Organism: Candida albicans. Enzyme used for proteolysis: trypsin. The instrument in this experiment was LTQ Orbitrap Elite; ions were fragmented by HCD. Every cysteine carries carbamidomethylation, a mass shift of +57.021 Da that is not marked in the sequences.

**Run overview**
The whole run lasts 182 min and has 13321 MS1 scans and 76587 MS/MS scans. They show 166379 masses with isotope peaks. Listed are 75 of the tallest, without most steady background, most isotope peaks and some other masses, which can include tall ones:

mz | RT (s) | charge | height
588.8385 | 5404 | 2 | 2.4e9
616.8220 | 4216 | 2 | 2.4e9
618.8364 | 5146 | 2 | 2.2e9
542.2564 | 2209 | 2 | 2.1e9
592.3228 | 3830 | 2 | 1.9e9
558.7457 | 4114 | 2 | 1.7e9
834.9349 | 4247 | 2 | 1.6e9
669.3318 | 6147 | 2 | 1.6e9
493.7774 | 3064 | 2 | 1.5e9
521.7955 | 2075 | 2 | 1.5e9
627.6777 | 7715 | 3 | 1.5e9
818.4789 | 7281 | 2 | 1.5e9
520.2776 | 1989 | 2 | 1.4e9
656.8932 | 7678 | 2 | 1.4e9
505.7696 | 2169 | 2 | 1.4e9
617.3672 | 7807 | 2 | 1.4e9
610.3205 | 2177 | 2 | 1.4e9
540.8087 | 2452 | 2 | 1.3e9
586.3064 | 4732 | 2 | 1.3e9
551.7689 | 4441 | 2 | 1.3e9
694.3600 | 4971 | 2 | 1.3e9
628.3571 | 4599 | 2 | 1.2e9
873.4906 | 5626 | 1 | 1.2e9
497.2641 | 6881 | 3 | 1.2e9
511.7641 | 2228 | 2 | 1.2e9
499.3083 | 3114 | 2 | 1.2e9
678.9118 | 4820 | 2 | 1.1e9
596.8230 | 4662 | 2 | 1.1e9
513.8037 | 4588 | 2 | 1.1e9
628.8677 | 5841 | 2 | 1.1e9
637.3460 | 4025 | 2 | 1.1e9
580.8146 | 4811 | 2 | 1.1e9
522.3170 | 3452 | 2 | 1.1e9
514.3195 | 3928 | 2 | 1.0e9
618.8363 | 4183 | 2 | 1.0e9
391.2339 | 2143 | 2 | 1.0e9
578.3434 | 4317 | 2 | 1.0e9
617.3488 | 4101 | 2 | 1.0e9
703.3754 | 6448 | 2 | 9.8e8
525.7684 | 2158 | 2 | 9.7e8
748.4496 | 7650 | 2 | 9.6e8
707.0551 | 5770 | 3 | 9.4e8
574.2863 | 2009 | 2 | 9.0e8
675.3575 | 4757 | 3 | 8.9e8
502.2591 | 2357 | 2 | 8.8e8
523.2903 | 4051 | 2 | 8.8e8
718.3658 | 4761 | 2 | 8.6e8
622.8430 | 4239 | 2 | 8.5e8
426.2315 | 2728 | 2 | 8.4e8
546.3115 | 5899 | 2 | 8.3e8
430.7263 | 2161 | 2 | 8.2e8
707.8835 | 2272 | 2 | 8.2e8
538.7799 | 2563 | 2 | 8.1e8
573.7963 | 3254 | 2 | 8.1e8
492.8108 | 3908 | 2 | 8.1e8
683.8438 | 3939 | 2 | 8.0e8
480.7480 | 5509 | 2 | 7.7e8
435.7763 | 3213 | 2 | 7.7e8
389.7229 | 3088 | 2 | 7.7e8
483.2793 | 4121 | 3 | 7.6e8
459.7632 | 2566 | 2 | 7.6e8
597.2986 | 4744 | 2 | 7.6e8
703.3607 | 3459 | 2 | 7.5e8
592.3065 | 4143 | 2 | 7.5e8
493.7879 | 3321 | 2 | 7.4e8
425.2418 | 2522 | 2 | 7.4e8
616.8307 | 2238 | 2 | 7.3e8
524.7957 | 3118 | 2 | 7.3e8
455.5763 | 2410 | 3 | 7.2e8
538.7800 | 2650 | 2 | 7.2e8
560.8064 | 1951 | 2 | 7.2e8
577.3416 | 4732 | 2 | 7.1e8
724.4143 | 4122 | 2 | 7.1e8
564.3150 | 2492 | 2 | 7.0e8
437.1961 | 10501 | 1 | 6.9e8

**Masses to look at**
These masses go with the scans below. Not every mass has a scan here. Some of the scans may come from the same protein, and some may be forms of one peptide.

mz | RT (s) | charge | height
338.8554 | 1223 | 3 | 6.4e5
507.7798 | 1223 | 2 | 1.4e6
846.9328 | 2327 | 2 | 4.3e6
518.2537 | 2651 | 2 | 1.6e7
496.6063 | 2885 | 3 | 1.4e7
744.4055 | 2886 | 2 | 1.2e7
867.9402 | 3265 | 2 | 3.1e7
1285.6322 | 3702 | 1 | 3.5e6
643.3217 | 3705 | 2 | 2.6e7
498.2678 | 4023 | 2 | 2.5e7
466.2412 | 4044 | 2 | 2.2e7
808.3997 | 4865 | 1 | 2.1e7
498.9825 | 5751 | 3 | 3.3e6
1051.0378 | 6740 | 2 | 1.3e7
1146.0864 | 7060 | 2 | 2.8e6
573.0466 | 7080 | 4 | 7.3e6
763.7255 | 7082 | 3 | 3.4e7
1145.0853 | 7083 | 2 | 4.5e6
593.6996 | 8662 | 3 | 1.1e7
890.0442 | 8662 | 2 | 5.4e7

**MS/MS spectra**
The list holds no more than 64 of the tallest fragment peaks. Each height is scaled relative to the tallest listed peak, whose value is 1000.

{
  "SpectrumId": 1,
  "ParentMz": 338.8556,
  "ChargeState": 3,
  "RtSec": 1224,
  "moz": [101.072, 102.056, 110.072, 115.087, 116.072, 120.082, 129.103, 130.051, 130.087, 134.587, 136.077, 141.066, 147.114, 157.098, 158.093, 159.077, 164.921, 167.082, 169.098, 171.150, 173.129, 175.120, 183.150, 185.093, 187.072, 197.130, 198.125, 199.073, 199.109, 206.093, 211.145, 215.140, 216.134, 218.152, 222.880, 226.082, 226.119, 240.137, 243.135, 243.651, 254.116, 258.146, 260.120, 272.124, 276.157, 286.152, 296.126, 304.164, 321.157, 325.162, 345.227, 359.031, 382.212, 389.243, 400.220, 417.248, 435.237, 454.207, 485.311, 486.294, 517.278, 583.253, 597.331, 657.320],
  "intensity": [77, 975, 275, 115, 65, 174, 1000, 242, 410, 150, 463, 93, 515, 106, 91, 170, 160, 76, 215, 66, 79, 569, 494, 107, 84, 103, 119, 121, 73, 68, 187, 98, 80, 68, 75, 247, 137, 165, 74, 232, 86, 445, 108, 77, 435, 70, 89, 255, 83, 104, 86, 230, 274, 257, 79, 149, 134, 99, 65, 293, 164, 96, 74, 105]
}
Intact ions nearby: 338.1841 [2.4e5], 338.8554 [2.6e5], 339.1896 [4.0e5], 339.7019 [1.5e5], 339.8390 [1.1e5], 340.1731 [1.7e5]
Matches: {"KSPSEPIEK": "99%"}
Peak labels:
147.114 y1
276.157 y2
389.243 y3
486.294 y4
243.651 y4++
216.134 b2
157.098 b3++
400.220 b4
129.103 y1-H2O
130.087 y1-NH3
258.146 y2-H2O
597.331 y5-H2O
198.125 b2-H2O
199.109 b2-NH3
382.212 b4-H2O
254.116 int(SPS-H2O)
272.124 int(SPS)
102.056 imm(E)

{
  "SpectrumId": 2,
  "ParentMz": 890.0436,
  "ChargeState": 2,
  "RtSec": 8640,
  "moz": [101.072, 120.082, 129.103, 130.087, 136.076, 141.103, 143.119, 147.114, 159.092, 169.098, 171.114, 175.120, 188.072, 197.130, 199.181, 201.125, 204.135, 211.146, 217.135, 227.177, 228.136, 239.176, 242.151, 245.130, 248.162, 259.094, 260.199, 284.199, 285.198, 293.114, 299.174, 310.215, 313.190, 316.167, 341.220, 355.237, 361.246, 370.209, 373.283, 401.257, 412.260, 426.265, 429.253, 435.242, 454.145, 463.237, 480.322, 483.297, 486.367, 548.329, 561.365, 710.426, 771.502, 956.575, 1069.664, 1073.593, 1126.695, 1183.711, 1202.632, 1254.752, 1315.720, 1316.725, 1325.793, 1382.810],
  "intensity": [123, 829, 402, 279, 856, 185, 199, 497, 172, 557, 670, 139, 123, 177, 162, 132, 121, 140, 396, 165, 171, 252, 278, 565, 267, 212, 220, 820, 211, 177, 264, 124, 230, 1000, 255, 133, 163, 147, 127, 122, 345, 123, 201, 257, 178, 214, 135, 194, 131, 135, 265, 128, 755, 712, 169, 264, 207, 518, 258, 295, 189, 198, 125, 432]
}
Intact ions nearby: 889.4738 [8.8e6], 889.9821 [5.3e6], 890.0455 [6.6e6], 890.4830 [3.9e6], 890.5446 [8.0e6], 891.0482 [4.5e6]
Matches: {"VAILGAAGGIGQPLSLLTK": "99%"}
Peak labels:
147.114 y1
248.162 y2
361.246 y3
561.365 y5
771.502 y7
956.575 y9
1069.664 y10
1126.695 y11
1183.711 y12
1254.752 y13
1325.793 y14
1382.810 y15
171.114 b2
284.199 b3
710.426 b9
129.103 y1-H2O
130.087 y1-NH3
143.119 a2
228.136 int(GGI)
242.151 int(LGA)
299.174 int(IGQ)
313.190 int(LGAA)
355.237 int(AILG)
101.072 imm(Q)

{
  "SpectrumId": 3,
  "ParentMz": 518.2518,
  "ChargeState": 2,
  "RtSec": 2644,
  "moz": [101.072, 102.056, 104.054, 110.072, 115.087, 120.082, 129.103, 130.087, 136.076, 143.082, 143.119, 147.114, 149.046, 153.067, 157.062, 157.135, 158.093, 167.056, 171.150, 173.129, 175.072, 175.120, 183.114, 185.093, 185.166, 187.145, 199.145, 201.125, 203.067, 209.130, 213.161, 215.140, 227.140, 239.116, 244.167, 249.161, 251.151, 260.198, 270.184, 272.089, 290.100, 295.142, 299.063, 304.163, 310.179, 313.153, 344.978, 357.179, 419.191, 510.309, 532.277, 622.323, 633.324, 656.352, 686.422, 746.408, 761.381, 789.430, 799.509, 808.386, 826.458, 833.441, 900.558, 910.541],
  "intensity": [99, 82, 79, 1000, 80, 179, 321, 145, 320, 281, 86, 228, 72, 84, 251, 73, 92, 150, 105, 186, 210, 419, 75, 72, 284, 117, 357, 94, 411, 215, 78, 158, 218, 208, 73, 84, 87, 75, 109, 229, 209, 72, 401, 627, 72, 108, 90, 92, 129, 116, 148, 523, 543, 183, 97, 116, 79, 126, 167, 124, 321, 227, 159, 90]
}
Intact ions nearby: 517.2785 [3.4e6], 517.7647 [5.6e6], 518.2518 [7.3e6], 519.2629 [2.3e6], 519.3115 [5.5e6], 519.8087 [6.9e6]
Matches: {"SDSLTLDER": "99%"}
Peak labels:
175.120 y1
304.163 y2
419.191 y3
532.277 y4
633.324 y5
746.408 y6
833.441 y7
203.067 b2
290.100 b3
158.093 y1-NH3
272.089 b3-H2O
175.072 a2
102.056 imm(E)

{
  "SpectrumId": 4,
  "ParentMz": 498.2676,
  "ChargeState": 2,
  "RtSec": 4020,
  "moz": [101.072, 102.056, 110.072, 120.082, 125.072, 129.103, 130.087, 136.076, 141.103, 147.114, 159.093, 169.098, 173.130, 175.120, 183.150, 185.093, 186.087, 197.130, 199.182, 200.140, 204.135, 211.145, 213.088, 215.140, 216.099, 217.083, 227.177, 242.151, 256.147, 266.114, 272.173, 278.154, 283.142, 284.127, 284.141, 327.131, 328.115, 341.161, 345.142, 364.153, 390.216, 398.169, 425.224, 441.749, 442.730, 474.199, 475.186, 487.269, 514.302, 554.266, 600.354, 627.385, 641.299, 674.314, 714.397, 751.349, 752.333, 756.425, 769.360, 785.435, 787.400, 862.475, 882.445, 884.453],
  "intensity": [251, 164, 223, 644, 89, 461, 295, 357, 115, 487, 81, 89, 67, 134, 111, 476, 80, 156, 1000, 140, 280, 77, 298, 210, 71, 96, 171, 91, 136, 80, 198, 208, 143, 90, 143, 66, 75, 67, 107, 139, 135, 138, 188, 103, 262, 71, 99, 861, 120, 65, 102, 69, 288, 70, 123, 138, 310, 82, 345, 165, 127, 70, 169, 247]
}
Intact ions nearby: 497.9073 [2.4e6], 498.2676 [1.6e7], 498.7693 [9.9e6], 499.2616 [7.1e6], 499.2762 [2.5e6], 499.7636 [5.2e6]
Matches: {"LLQSEFMK": "99%"}
Peak labels:
147.114 y1
278.154 y2
425.224 y3
554.266 y4
641.299 y5
769.360 y6
882.445 y7
227.177 b2
129.103 y1-H2O
130.087 y1-NH3
751.349 y6-H2O
752.333 y6-NH3
199.182 a2
327.131 int(QSE-H2O)
345.142 int(QSE)
364.153 int(SEF)
101.072 imm(Q)
102.056 imm(E)
120.082 imm(F)
Further peaks fit a co-eluting peptide: DPANIPWGK [z=2] - y2 204.135, b2 213.088, b3 284.127, y3 390.216, b4 398.169, y4 487.269, y5 600.354, y6 714.397, y7 785.435

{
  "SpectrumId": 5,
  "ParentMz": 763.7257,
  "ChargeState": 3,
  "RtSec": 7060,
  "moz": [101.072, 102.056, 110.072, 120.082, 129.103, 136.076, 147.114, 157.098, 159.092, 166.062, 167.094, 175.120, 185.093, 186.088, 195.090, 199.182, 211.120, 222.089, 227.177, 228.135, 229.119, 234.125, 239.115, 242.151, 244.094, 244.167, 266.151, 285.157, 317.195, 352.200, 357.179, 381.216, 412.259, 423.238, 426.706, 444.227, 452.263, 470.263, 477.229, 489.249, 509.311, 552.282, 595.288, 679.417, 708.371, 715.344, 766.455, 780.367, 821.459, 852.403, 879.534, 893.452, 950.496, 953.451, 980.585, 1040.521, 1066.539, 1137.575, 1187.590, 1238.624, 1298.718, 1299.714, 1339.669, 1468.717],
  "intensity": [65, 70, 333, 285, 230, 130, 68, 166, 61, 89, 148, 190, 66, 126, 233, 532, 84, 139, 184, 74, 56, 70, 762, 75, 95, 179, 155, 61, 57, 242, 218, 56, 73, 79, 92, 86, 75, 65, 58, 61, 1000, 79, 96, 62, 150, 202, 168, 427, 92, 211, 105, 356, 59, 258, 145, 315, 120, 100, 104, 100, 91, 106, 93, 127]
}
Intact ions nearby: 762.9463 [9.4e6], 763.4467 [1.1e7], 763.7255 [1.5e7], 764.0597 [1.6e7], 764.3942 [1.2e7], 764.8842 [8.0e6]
Matches: {"THLQDLIETTALTHYETFR": "99%"}
Peak labels:
175.120 y1
423.238 y3
552.282 y4
715.344 y5
852.403 y6
426.706 y6++
953.451 y7
477.229 y7++
1066.539 y8
1137.575 y9
1238.624 y10
1339.669 y11
1468.717 y12
239.115 b2
352.200 b3
595.288 b5
708.371 b6
821.459 b7
950.496 b8
211.120 a2
357.179 int(LQD)
470.263 int(LQDL)
101.072 imm(Q)
102.056 imm(E)
110.072 imm(H)
120.082 imm(F)
136.076 imm(Y)

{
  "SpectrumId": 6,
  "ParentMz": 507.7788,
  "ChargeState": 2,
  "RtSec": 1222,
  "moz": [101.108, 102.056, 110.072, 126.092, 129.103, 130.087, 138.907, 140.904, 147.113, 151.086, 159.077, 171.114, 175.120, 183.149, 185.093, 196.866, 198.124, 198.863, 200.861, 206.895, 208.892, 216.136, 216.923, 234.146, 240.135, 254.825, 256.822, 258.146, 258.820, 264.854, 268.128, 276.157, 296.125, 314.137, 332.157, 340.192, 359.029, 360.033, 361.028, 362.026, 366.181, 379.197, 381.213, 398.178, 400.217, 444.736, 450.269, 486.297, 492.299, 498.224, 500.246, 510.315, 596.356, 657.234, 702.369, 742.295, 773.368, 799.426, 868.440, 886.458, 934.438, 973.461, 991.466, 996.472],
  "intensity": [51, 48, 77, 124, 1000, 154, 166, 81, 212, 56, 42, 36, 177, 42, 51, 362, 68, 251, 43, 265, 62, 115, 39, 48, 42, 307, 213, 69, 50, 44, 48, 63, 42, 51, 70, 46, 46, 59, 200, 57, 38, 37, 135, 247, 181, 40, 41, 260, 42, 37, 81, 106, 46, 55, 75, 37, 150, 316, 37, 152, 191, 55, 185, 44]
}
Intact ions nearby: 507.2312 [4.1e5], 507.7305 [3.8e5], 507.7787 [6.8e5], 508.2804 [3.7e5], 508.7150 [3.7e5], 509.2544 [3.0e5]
Same neutral mass as scan 1, at another charge and at about the same time. Recurring here: that scan's b2, b4, y1, y2 and y4.
Matches: {"KSPSEPIEK": "99%"}
Peak labels:
147.113 y1
276.157 y2
486.297 y4
702.369 y6
799.426 y7
886.458 y8
216.136 b2
400.217 b4
868.440 b8
129.103 y1-H2O
130.087 y1-NH3
258.146 y2-H2O
198.124 b2-H2O
101.108 a1
296.125 int(PSE-H2O)
314.137 int(PSE)
102.056 imm(E)

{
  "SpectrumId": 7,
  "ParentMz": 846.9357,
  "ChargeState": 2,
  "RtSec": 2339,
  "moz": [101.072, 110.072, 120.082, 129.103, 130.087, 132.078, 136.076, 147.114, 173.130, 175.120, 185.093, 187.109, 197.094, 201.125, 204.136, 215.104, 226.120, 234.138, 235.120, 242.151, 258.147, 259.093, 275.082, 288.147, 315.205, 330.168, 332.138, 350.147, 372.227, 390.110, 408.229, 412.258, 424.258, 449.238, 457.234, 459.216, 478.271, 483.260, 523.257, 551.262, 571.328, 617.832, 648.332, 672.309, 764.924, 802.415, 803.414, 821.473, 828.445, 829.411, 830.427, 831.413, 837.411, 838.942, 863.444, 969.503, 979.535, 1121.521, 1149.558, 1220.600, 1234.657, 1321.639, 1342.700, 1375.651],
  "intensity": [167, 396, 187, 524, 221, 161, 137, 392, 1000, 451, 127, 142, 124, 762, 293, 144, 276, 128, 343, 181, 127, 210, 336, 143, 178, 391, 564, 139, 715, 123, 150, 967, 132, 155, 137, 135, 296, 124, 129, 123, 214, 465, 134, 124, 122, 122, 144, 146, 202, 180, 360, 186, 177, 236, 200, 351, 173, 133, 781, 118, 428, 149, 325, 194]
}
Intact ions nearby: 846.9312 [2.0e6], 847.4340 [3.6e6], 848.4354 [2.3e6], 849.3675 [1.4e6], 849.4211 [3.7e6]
Matches: {"SIEEPSTQHIAQPQK": "99%"}
Peak labels:
147.114 y1
372.227 y3
571.328 y5
821.473 y7
1234.657 y11
617.832 y11++
803.414 y14++
201.125 b2
330.168 b3
459.216 b4
1321.639 b12
129.103 y1-H2O
130.087 y1-NH3
258.147 y2-NH3
483.260 y4-NH3
173.130 a2
551.262 int(PSTQH)
101.072 imm(Q)
110.072 imm(H)

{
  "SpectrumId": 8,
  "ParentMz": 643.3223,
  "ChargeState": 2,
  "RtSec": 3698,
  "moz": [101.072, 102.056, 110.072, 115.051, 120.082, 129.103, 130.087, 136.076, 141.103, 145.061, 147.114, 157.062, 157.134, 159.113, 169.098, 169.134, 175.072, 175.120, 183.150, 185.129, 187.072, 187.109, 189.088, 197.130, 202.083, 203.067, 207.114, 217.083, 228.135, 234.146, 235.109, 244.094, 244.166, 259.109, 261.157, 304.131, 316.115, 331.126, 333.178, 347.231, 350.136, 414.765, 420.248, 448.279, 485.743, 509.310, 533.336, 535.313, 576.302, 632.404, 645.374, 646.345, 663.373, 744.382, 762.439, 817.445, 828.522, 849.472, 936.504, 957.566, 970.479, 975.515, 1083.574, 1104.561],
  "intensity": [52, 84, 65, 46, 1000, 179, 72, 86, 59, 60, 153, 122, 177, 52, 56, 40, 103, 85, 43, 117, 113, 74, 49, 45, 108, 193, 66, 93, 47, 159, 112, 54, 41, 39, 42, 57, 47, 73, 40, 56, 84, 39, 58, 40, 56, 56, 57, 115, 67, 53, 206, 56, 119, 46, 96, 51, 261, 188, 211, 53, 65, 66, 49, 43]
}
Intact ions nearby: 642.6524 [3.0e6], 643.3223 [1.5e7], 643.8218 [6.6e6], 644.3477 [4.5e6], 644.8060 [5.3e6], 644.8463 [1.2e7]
Matches: {"SDFSSVQSTISK": "99%"}
Peak labels:
147.114 y1
234.146 y2
347.231 y3
448.279 y4
535.313 y5
663.373 y6
762.439 y7
849.472 y8
936.504 y9
1083.574 y10
203.067 b2
350.136 b3
129.103 y1-H2O
130.087 y1-NH3
646.345 y6-NH3
175.072 a2
159.113 int(SV-CO)
169.098 int(SV-H2O)
187.109 int(SV)
189.088 int(ST)
207.114 int(FS-CO)
228.135 int(VQ)
235.109 int(FS)
101.072 imm(Q)
120.082 imm(F)

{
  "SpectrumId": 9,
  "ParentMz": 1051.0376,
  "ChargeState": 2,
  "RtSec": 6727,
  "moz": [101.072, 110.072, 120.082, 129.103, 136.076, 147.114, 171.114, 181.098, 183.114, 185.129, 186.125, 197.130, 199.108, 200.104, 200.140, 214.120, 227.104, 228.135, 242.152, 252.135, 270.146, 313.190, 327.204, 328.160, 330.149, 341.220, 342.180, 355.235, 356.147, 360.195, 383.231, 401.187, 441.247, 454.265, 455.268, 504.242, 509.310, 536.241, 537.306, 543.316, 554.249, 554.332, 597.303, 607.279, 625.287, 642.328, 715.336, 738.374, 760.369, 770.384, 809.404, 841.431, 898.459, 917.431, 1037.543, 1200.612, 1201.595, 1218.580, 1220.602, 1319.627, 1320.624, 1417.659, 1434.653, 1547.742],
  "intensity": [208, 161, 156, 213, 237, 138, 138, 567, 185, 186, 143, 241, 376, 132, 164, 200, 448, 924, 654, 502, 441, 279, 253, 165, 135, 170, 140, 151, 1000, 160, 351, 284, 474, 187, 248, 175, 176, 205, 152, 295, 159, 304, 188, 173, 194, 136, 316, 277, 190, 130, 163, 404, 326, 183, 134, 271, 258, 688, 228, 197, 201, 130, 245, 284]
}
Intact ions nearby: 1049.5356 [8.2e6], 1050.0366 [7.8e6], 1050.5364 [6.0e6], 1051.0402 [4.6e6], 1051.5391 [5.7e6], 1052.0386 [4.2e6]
Matches: {"LNINVIDTPGFGDQINNEK": "99%"}
Peak labels:
147.114 y1
504.242 y4
917.431 y8
1218.580 y11
1319.627 y12
1434.653 y13
1547.742 y14
228.135 b2
341.220 b3
455.268 b4
554.332 b5
129.103 y1-H2O
537.306 b5-NH3
200.140 a2
327.204 int(INV)
342.180 int(NIN)
101.072 imm(Q)
120.082 imm(F)
1320.624 y12 M+1
Further peaks fit a co-eluting peptide: LQAQPTMAPVYPEEPTALAA [z=2] - b2 242.152, b3 313.190, b4 441.247, y6 543.316, b7 770.384, b8 841.431, y9 898.459, b10 1037.543, b11 1200.612

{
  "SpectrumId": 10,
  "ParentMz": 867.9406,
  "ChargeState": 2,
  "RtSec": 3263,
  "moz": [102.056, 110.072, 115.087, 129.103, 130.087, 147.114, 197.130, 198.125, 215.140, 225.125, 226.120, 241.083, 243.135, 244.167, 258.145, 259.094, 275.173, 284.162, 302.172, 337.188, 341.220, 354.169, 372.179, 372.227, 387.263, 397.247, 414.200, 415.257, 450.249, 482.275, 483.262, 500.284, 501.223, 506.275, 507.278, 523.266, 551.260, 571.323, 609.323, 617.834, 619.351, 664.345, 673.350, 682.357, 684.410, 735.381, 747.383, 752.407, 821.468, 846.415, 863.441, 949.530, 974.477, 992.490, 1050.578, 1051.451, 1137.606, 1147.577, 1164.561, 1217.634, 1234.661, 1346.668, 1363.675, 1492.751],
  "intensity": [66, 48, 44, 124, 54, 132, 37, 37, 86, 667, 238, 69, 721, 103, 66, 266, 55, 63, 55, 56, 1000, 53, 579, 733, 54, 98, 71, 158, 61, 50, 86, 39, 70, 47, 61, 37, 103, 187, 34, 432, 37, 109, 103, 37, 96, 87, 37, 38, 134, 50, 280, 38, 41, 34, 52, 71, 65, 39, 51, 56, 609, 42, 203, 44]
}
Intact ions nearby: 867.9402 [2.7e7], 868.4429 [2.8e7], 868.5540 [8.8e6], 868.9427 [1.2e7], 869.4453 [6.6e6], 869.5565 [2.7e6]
Relative to scan 7, this peptide measures about 42.01 Da heavier. The peaks in common include scan 7's y1, y3, y5, y7, y11 and y11++. Shifted by that mass: scan 7's b2 to 243.135, b3 to 372.179, b4 to 501.223.
Matches: {"[+42.0106]-SIEEPSTQHIAQPQK": "99%"}
Peak labels:
147.114 y1
275.173 y2
372.227 y3
500.284 y4
571.323 y5
684.410 y6
821.468 y7
949.530 y8
1050.578 y9
1137.606 y10
1234.661 y11
617.834 y11++
682.357 y12++
1492.751 y13
243.135 b2
372.179 b3
501.223 b4
1164.561 b10
129.103 y1-H2O
130.087 y1-NH3
258.145 y2-NH3
482.275 y4-H2O
483.262 y4-NH3
1217.634 y11-NH3
609.323 y11-NH3++
1346.668 y12-NH3
673.350 y12-H2O++
225.125 b2-H2O
354.169 b3-H2O
102.056 a1
215.140 a2
198.125 int(QP-CO)
226.120 int(QP)
241.083 int(EE-H2O)
259.094 int(EE)
414.200 int(PSTQ)
450.249 int(QHIA)
551.260 int(PSTQH)
664.345 int(PSTQHI)
110.072 imm(H)

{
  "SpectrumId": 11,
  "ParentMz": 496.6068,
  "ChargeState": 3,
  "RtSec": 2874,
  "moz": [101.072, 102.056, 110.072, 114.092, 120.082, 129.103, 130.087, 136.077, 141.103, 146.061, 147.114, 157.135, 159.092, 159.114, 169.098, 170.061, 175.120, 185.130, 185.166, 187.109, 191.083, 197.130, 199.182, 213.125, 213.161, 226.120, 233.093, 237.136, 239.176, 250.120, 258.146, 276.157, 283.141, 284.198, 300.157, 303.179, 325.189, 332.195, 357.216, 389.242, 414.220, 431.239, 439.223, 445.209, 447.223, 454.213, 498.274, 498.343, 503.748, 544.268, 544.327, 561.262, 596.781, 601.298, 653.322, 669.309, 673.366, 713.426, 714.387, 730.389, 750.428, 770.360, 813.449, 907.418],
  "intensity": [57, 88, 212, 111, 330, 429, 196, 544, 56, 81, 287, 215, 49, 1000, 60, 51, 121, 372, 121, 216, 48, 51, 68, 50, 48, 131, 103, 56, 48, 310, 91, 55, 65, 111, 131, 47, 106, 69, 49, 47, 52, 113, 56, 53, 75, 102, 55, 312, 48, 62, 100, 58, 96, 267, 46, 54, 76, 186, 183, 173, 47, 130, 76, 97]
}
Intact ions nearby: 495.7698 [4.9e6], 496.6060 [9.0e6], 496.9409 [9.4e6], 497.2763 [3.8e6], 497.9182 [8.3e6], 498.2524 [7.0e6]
Matches: {"LSKPANFGEIQQR": "90%"}
Peak labels:
175.120 y1
303.179 y2
431.239 y3
544.327 y4
673.366 y5
730.389 y6
101.072 imm(Q)
102.056 imm(E)
120.082 imm(F)

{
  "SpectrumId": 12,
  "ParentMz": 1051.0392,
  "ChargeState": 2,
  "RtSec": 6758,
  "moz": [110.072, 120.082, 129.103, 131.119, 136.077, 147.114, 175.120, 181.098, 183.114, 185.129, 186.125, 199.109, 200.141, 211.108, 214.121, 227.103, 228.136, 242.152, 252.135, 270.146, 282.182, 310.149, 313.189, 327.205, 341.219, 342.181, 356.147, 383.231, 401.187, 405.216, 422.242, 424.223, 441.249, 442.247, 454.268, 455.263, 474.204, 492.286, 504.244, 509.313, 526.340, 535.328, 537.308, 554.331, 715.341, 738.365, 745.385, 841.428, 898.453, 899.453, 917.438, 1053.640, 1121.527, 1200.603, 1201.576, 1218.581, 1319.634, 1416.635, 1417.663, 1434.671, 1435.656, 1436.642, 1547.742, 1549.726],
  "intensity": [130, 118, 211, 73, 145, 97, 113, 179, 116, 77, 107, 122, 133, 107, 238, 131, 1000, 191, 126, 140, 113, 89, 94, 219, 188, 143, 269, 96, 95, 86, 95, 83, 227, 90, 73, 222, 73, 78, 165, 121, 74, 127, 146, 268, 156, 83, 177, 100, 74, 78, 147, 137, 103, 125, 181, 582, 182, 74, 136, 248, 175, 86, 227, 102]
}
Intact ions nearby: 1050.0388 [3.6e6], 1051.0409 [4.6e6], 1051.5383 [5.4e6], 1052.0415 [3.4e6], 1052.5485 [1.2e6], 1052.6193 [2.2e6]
Same precursor as scan 9. Recurring here: scan 9's b4, b5, y1, y4, y8, y11, y12 and y14.
Matches: {"LNINVIDTPGFGDQINNEK": "99%"}
Peak labels:
147.114 y1
504.244 y4
745.385 y6
917.438 y8
1121.527 y10
1218.581 y11
1319.634 y12
1547.742 y14
228.136 b2
341.219 b3
455.263 b4
554.331 b5
129.103 y1-H2O
1416.635 y13-H2O
211.108 b2-NH3
537.308 b5-NH3
200.141 a2
526.340 a5
181.098 int(TP-H2O)
186.125 int(NV-CO)
199.109 int(TP)
214.121 int(NV)
327.205 int(INV)
342.181 int(NIN)
474.204 int(PGFGD)
120.082 imm(F)
Further peaks fit a co-eluting peptide: LQAQPTMAPVYPEEPTALAA [z=2] - b2 242.152, b3 313.189, b4 441.249, b8 841.428, y9 898.453

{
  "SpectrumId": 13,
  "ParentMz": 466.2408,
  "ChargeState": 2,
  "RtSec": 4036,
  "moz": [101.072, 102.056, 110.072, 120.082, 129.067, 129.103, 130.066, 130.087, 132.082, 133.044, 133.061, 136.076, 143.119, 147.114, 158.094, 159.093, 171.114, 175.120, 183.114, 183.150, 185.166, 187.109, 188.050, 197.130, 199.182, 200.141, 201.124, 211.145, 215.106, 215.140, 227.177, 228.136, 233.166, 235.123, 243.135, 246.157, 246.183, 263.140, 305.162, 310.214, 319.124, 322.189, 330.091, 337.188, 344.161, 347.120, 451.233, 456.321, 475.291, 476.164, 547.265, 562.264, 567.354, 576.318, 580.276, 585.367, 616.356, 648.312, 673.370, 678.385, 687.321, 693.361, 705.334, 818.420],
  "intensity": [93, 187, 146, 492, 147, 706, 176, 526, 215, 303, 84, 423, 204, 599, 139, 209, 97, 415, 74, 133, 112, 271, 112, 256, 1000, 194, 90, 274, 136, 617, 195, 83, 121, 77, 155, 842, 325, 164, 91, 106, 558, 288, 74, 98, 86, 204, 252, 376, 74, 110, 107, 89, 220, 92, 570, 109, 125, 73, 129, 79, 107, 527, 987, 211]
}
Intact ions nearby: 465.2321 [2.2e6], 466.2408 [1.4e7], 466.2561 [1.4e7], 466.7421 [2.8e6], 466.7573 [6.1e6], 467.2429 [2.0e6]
Matches: {"CWEPLVK": "98%"}
Peak labels:
147.114 y1
246.183 y2
456.321 y4
585.367 y5
347.120 b2
476.164 b3
129.103 y1-H2O
130.087 y1-NH3
567.354 y5-H2O
133.044 a1
319.124 a2
310.214 int(PLV)
102.056 imm(E)
159.093 imm(W)
Further peaks fit a co-eluting peptide: LLGTWDAR [z=2] - y1 175.120, b2 227.177, y2 246.157, y4 547.265, y5 648.312, y6 705.334, y7 818.420

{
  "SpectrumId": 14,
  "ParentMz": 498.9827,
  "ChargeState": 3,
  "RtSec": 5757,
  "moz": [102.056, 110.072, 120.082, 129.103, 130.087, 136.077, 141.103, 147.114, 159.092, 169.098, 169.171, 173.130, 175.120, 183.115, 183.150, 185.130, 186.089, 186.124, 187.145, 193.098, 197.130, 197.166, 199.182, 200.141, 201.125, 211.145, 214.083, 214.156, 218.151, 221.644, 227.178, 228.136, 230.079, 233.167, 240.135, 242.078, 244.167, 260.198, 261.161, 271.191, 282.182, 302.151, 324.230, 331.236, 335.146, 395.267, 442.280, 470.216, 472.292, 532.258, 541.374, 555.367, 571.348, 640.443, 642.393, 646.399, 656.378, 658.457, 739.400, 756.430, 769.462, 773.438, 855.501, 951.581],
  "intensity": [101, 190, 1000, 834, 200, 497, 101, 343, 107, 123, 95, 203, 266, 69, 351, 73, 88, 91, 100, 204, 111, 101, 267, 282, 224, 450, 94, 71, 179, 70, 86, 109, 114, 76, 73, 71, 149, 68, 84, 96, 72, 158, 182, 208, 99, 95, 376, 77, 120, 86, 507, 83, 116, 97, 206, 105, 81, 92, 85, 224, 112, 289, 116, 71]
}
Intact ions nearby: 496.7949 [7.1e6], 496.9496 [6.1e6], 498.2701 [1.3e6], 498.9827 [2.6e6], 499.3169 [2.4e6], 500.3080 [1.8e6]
Matches: {"KLSEIANVVPIIAK": "99%"}
Peak labels:
147.114 y1
218.151 y2
331.236 y3
541.374 y5
271.191 y5++
640.443 y6
571.348 b5
756.430 b7
855.501 b8
129.103 y1-H2O
130.087 y1-NH3
200.141 y2-H2O
201.125 y2-NH3
739.400 b7-NH3
324.230 int(PII)
395.267 int(PIIA)
102.056 imm(E)

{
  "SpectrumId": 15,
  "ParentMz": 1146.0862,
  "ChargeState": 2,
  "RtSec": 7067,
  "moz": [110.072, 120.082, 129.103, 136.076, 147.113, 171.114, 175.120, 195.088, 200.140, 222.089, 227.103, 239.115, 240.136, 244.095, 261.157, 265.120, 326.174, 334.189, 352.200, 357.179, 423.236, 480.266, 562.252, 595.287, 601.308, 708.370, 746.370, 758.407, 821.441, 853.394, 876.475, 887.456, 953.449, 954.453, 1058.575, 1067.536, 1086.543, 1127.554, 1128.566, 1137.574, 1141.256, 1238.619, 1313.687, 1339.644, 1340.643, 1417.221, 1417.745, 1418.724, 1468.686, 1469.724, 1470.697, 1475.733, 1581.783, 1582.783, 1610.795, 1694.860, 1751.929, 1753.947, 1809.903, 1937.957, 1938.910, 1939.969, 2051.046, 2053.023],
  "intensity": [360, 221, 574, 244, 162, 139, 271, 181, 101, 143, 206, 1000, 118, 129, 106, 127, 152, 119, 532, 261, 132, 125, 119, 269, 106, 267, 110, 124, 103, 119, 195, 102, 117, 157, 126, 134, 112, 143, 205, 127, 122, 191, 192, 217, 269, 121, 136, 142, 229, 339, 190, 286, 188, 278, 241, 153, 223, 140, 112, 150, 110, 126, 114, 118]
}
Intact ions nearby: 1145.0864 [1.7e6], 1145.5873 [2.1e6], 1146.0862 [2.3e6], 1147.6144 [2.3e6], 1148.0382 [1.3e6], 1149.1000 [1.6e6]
Matches: {"THLQDLIETTALTHYETFR as its M+2 isotope": "99%"}
Peak labels:
175.120 y1
423.236 y3
953.449 y7
1137.574 y9
1238.619 y10
1339.644 y11
1468.686 y12
1581.783 y13
1694.860 y14
1809.903 y15
1937.957 y16
2051.046 y17
239.115 b2
352.200 b3
595.287 b5
708.370 b6
821.441 b7
334.189 b3-H2O
244.095 int(QD)
357.179 int(LQD)
110.072 imm(H)
120.082 imm(F)
136.076 imm(Y)
954.453 y7 M+1
1340.643 y11 M+1
1582.783 y13 M+1

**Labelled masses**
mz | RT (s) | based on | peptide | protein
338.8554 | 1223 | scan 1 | KSPSEPIEK | CDC10
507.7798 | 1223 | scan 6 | KSPSEPIEK | CDC10
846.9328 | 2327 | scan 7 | SIEEPSTQHIAQPQK | CDC10
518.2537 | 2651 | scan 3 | SDSLTLDER | CDC10
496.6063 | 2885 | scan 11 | LSKPANFGEIQQR | PRA1 family protein (A0A1D8PDT9)
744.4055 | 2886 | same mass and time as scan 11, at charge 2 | LSKPANFGEIQQR | PRA1 family protein (A0A1D8PDT9)
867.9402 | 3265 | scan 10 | [+42.0106]-SIEEPSTQHIAQPQK | CDC10
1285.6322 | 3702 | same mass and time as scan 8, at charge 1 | SDFSSVQSTISK | PRA1 family protein (A0A1D8PDT9)
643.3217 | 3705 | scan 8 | SDFSSVQSTISK | PRA1 family protein (A0A1D8PDT9)
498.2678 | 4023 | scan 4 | LLQSEFMK | CDC10
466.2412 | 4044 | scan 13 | CWEPLVK | CDC10
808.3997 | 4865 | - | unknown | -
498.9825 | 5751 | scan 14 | KLSEIANVVPIIAK | CDC10
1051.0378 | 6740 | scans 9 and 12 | LNINVIDTPGFGDQINNEK | CDC10
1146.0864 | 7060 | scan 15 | THLQDLIETTALTHYETFR as its M+2 isotope | CDC10
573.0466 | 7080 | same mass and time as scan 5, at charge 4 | THLQDLIETTALTHYETFR | CDC10
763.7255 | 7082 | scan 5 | THLQDLIETTALTHYETFR | CDC10
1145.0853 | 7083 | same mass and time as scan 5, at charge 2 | THLQDLIETTALTHYETFR | CDC10
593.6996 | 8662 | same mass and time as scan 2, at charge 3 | VAILGAAGGIGQPLSLLTK | MDH1
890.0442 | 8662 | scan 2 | VAILGAAGGIGQPLSLLTK | MDH1

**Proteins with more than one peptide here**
- Scans 1, 3, 4, 5, 6, 7, 9, 10, 12, 13, 14 and 15: 8 peptides of Cell division control protein 10 (CDC10, P39827). These scans cover residues 2-16, 69-77, 95-120, 171-193, 199-206 and 282-300 of its 357 residues.
- Scans 8 and 11: 2 peptides of PRA1 family protein (CAALFM_C106480CA, A0A1D8PDT9). These scans cover residues 24-35 and 48-60 of its 175 residues.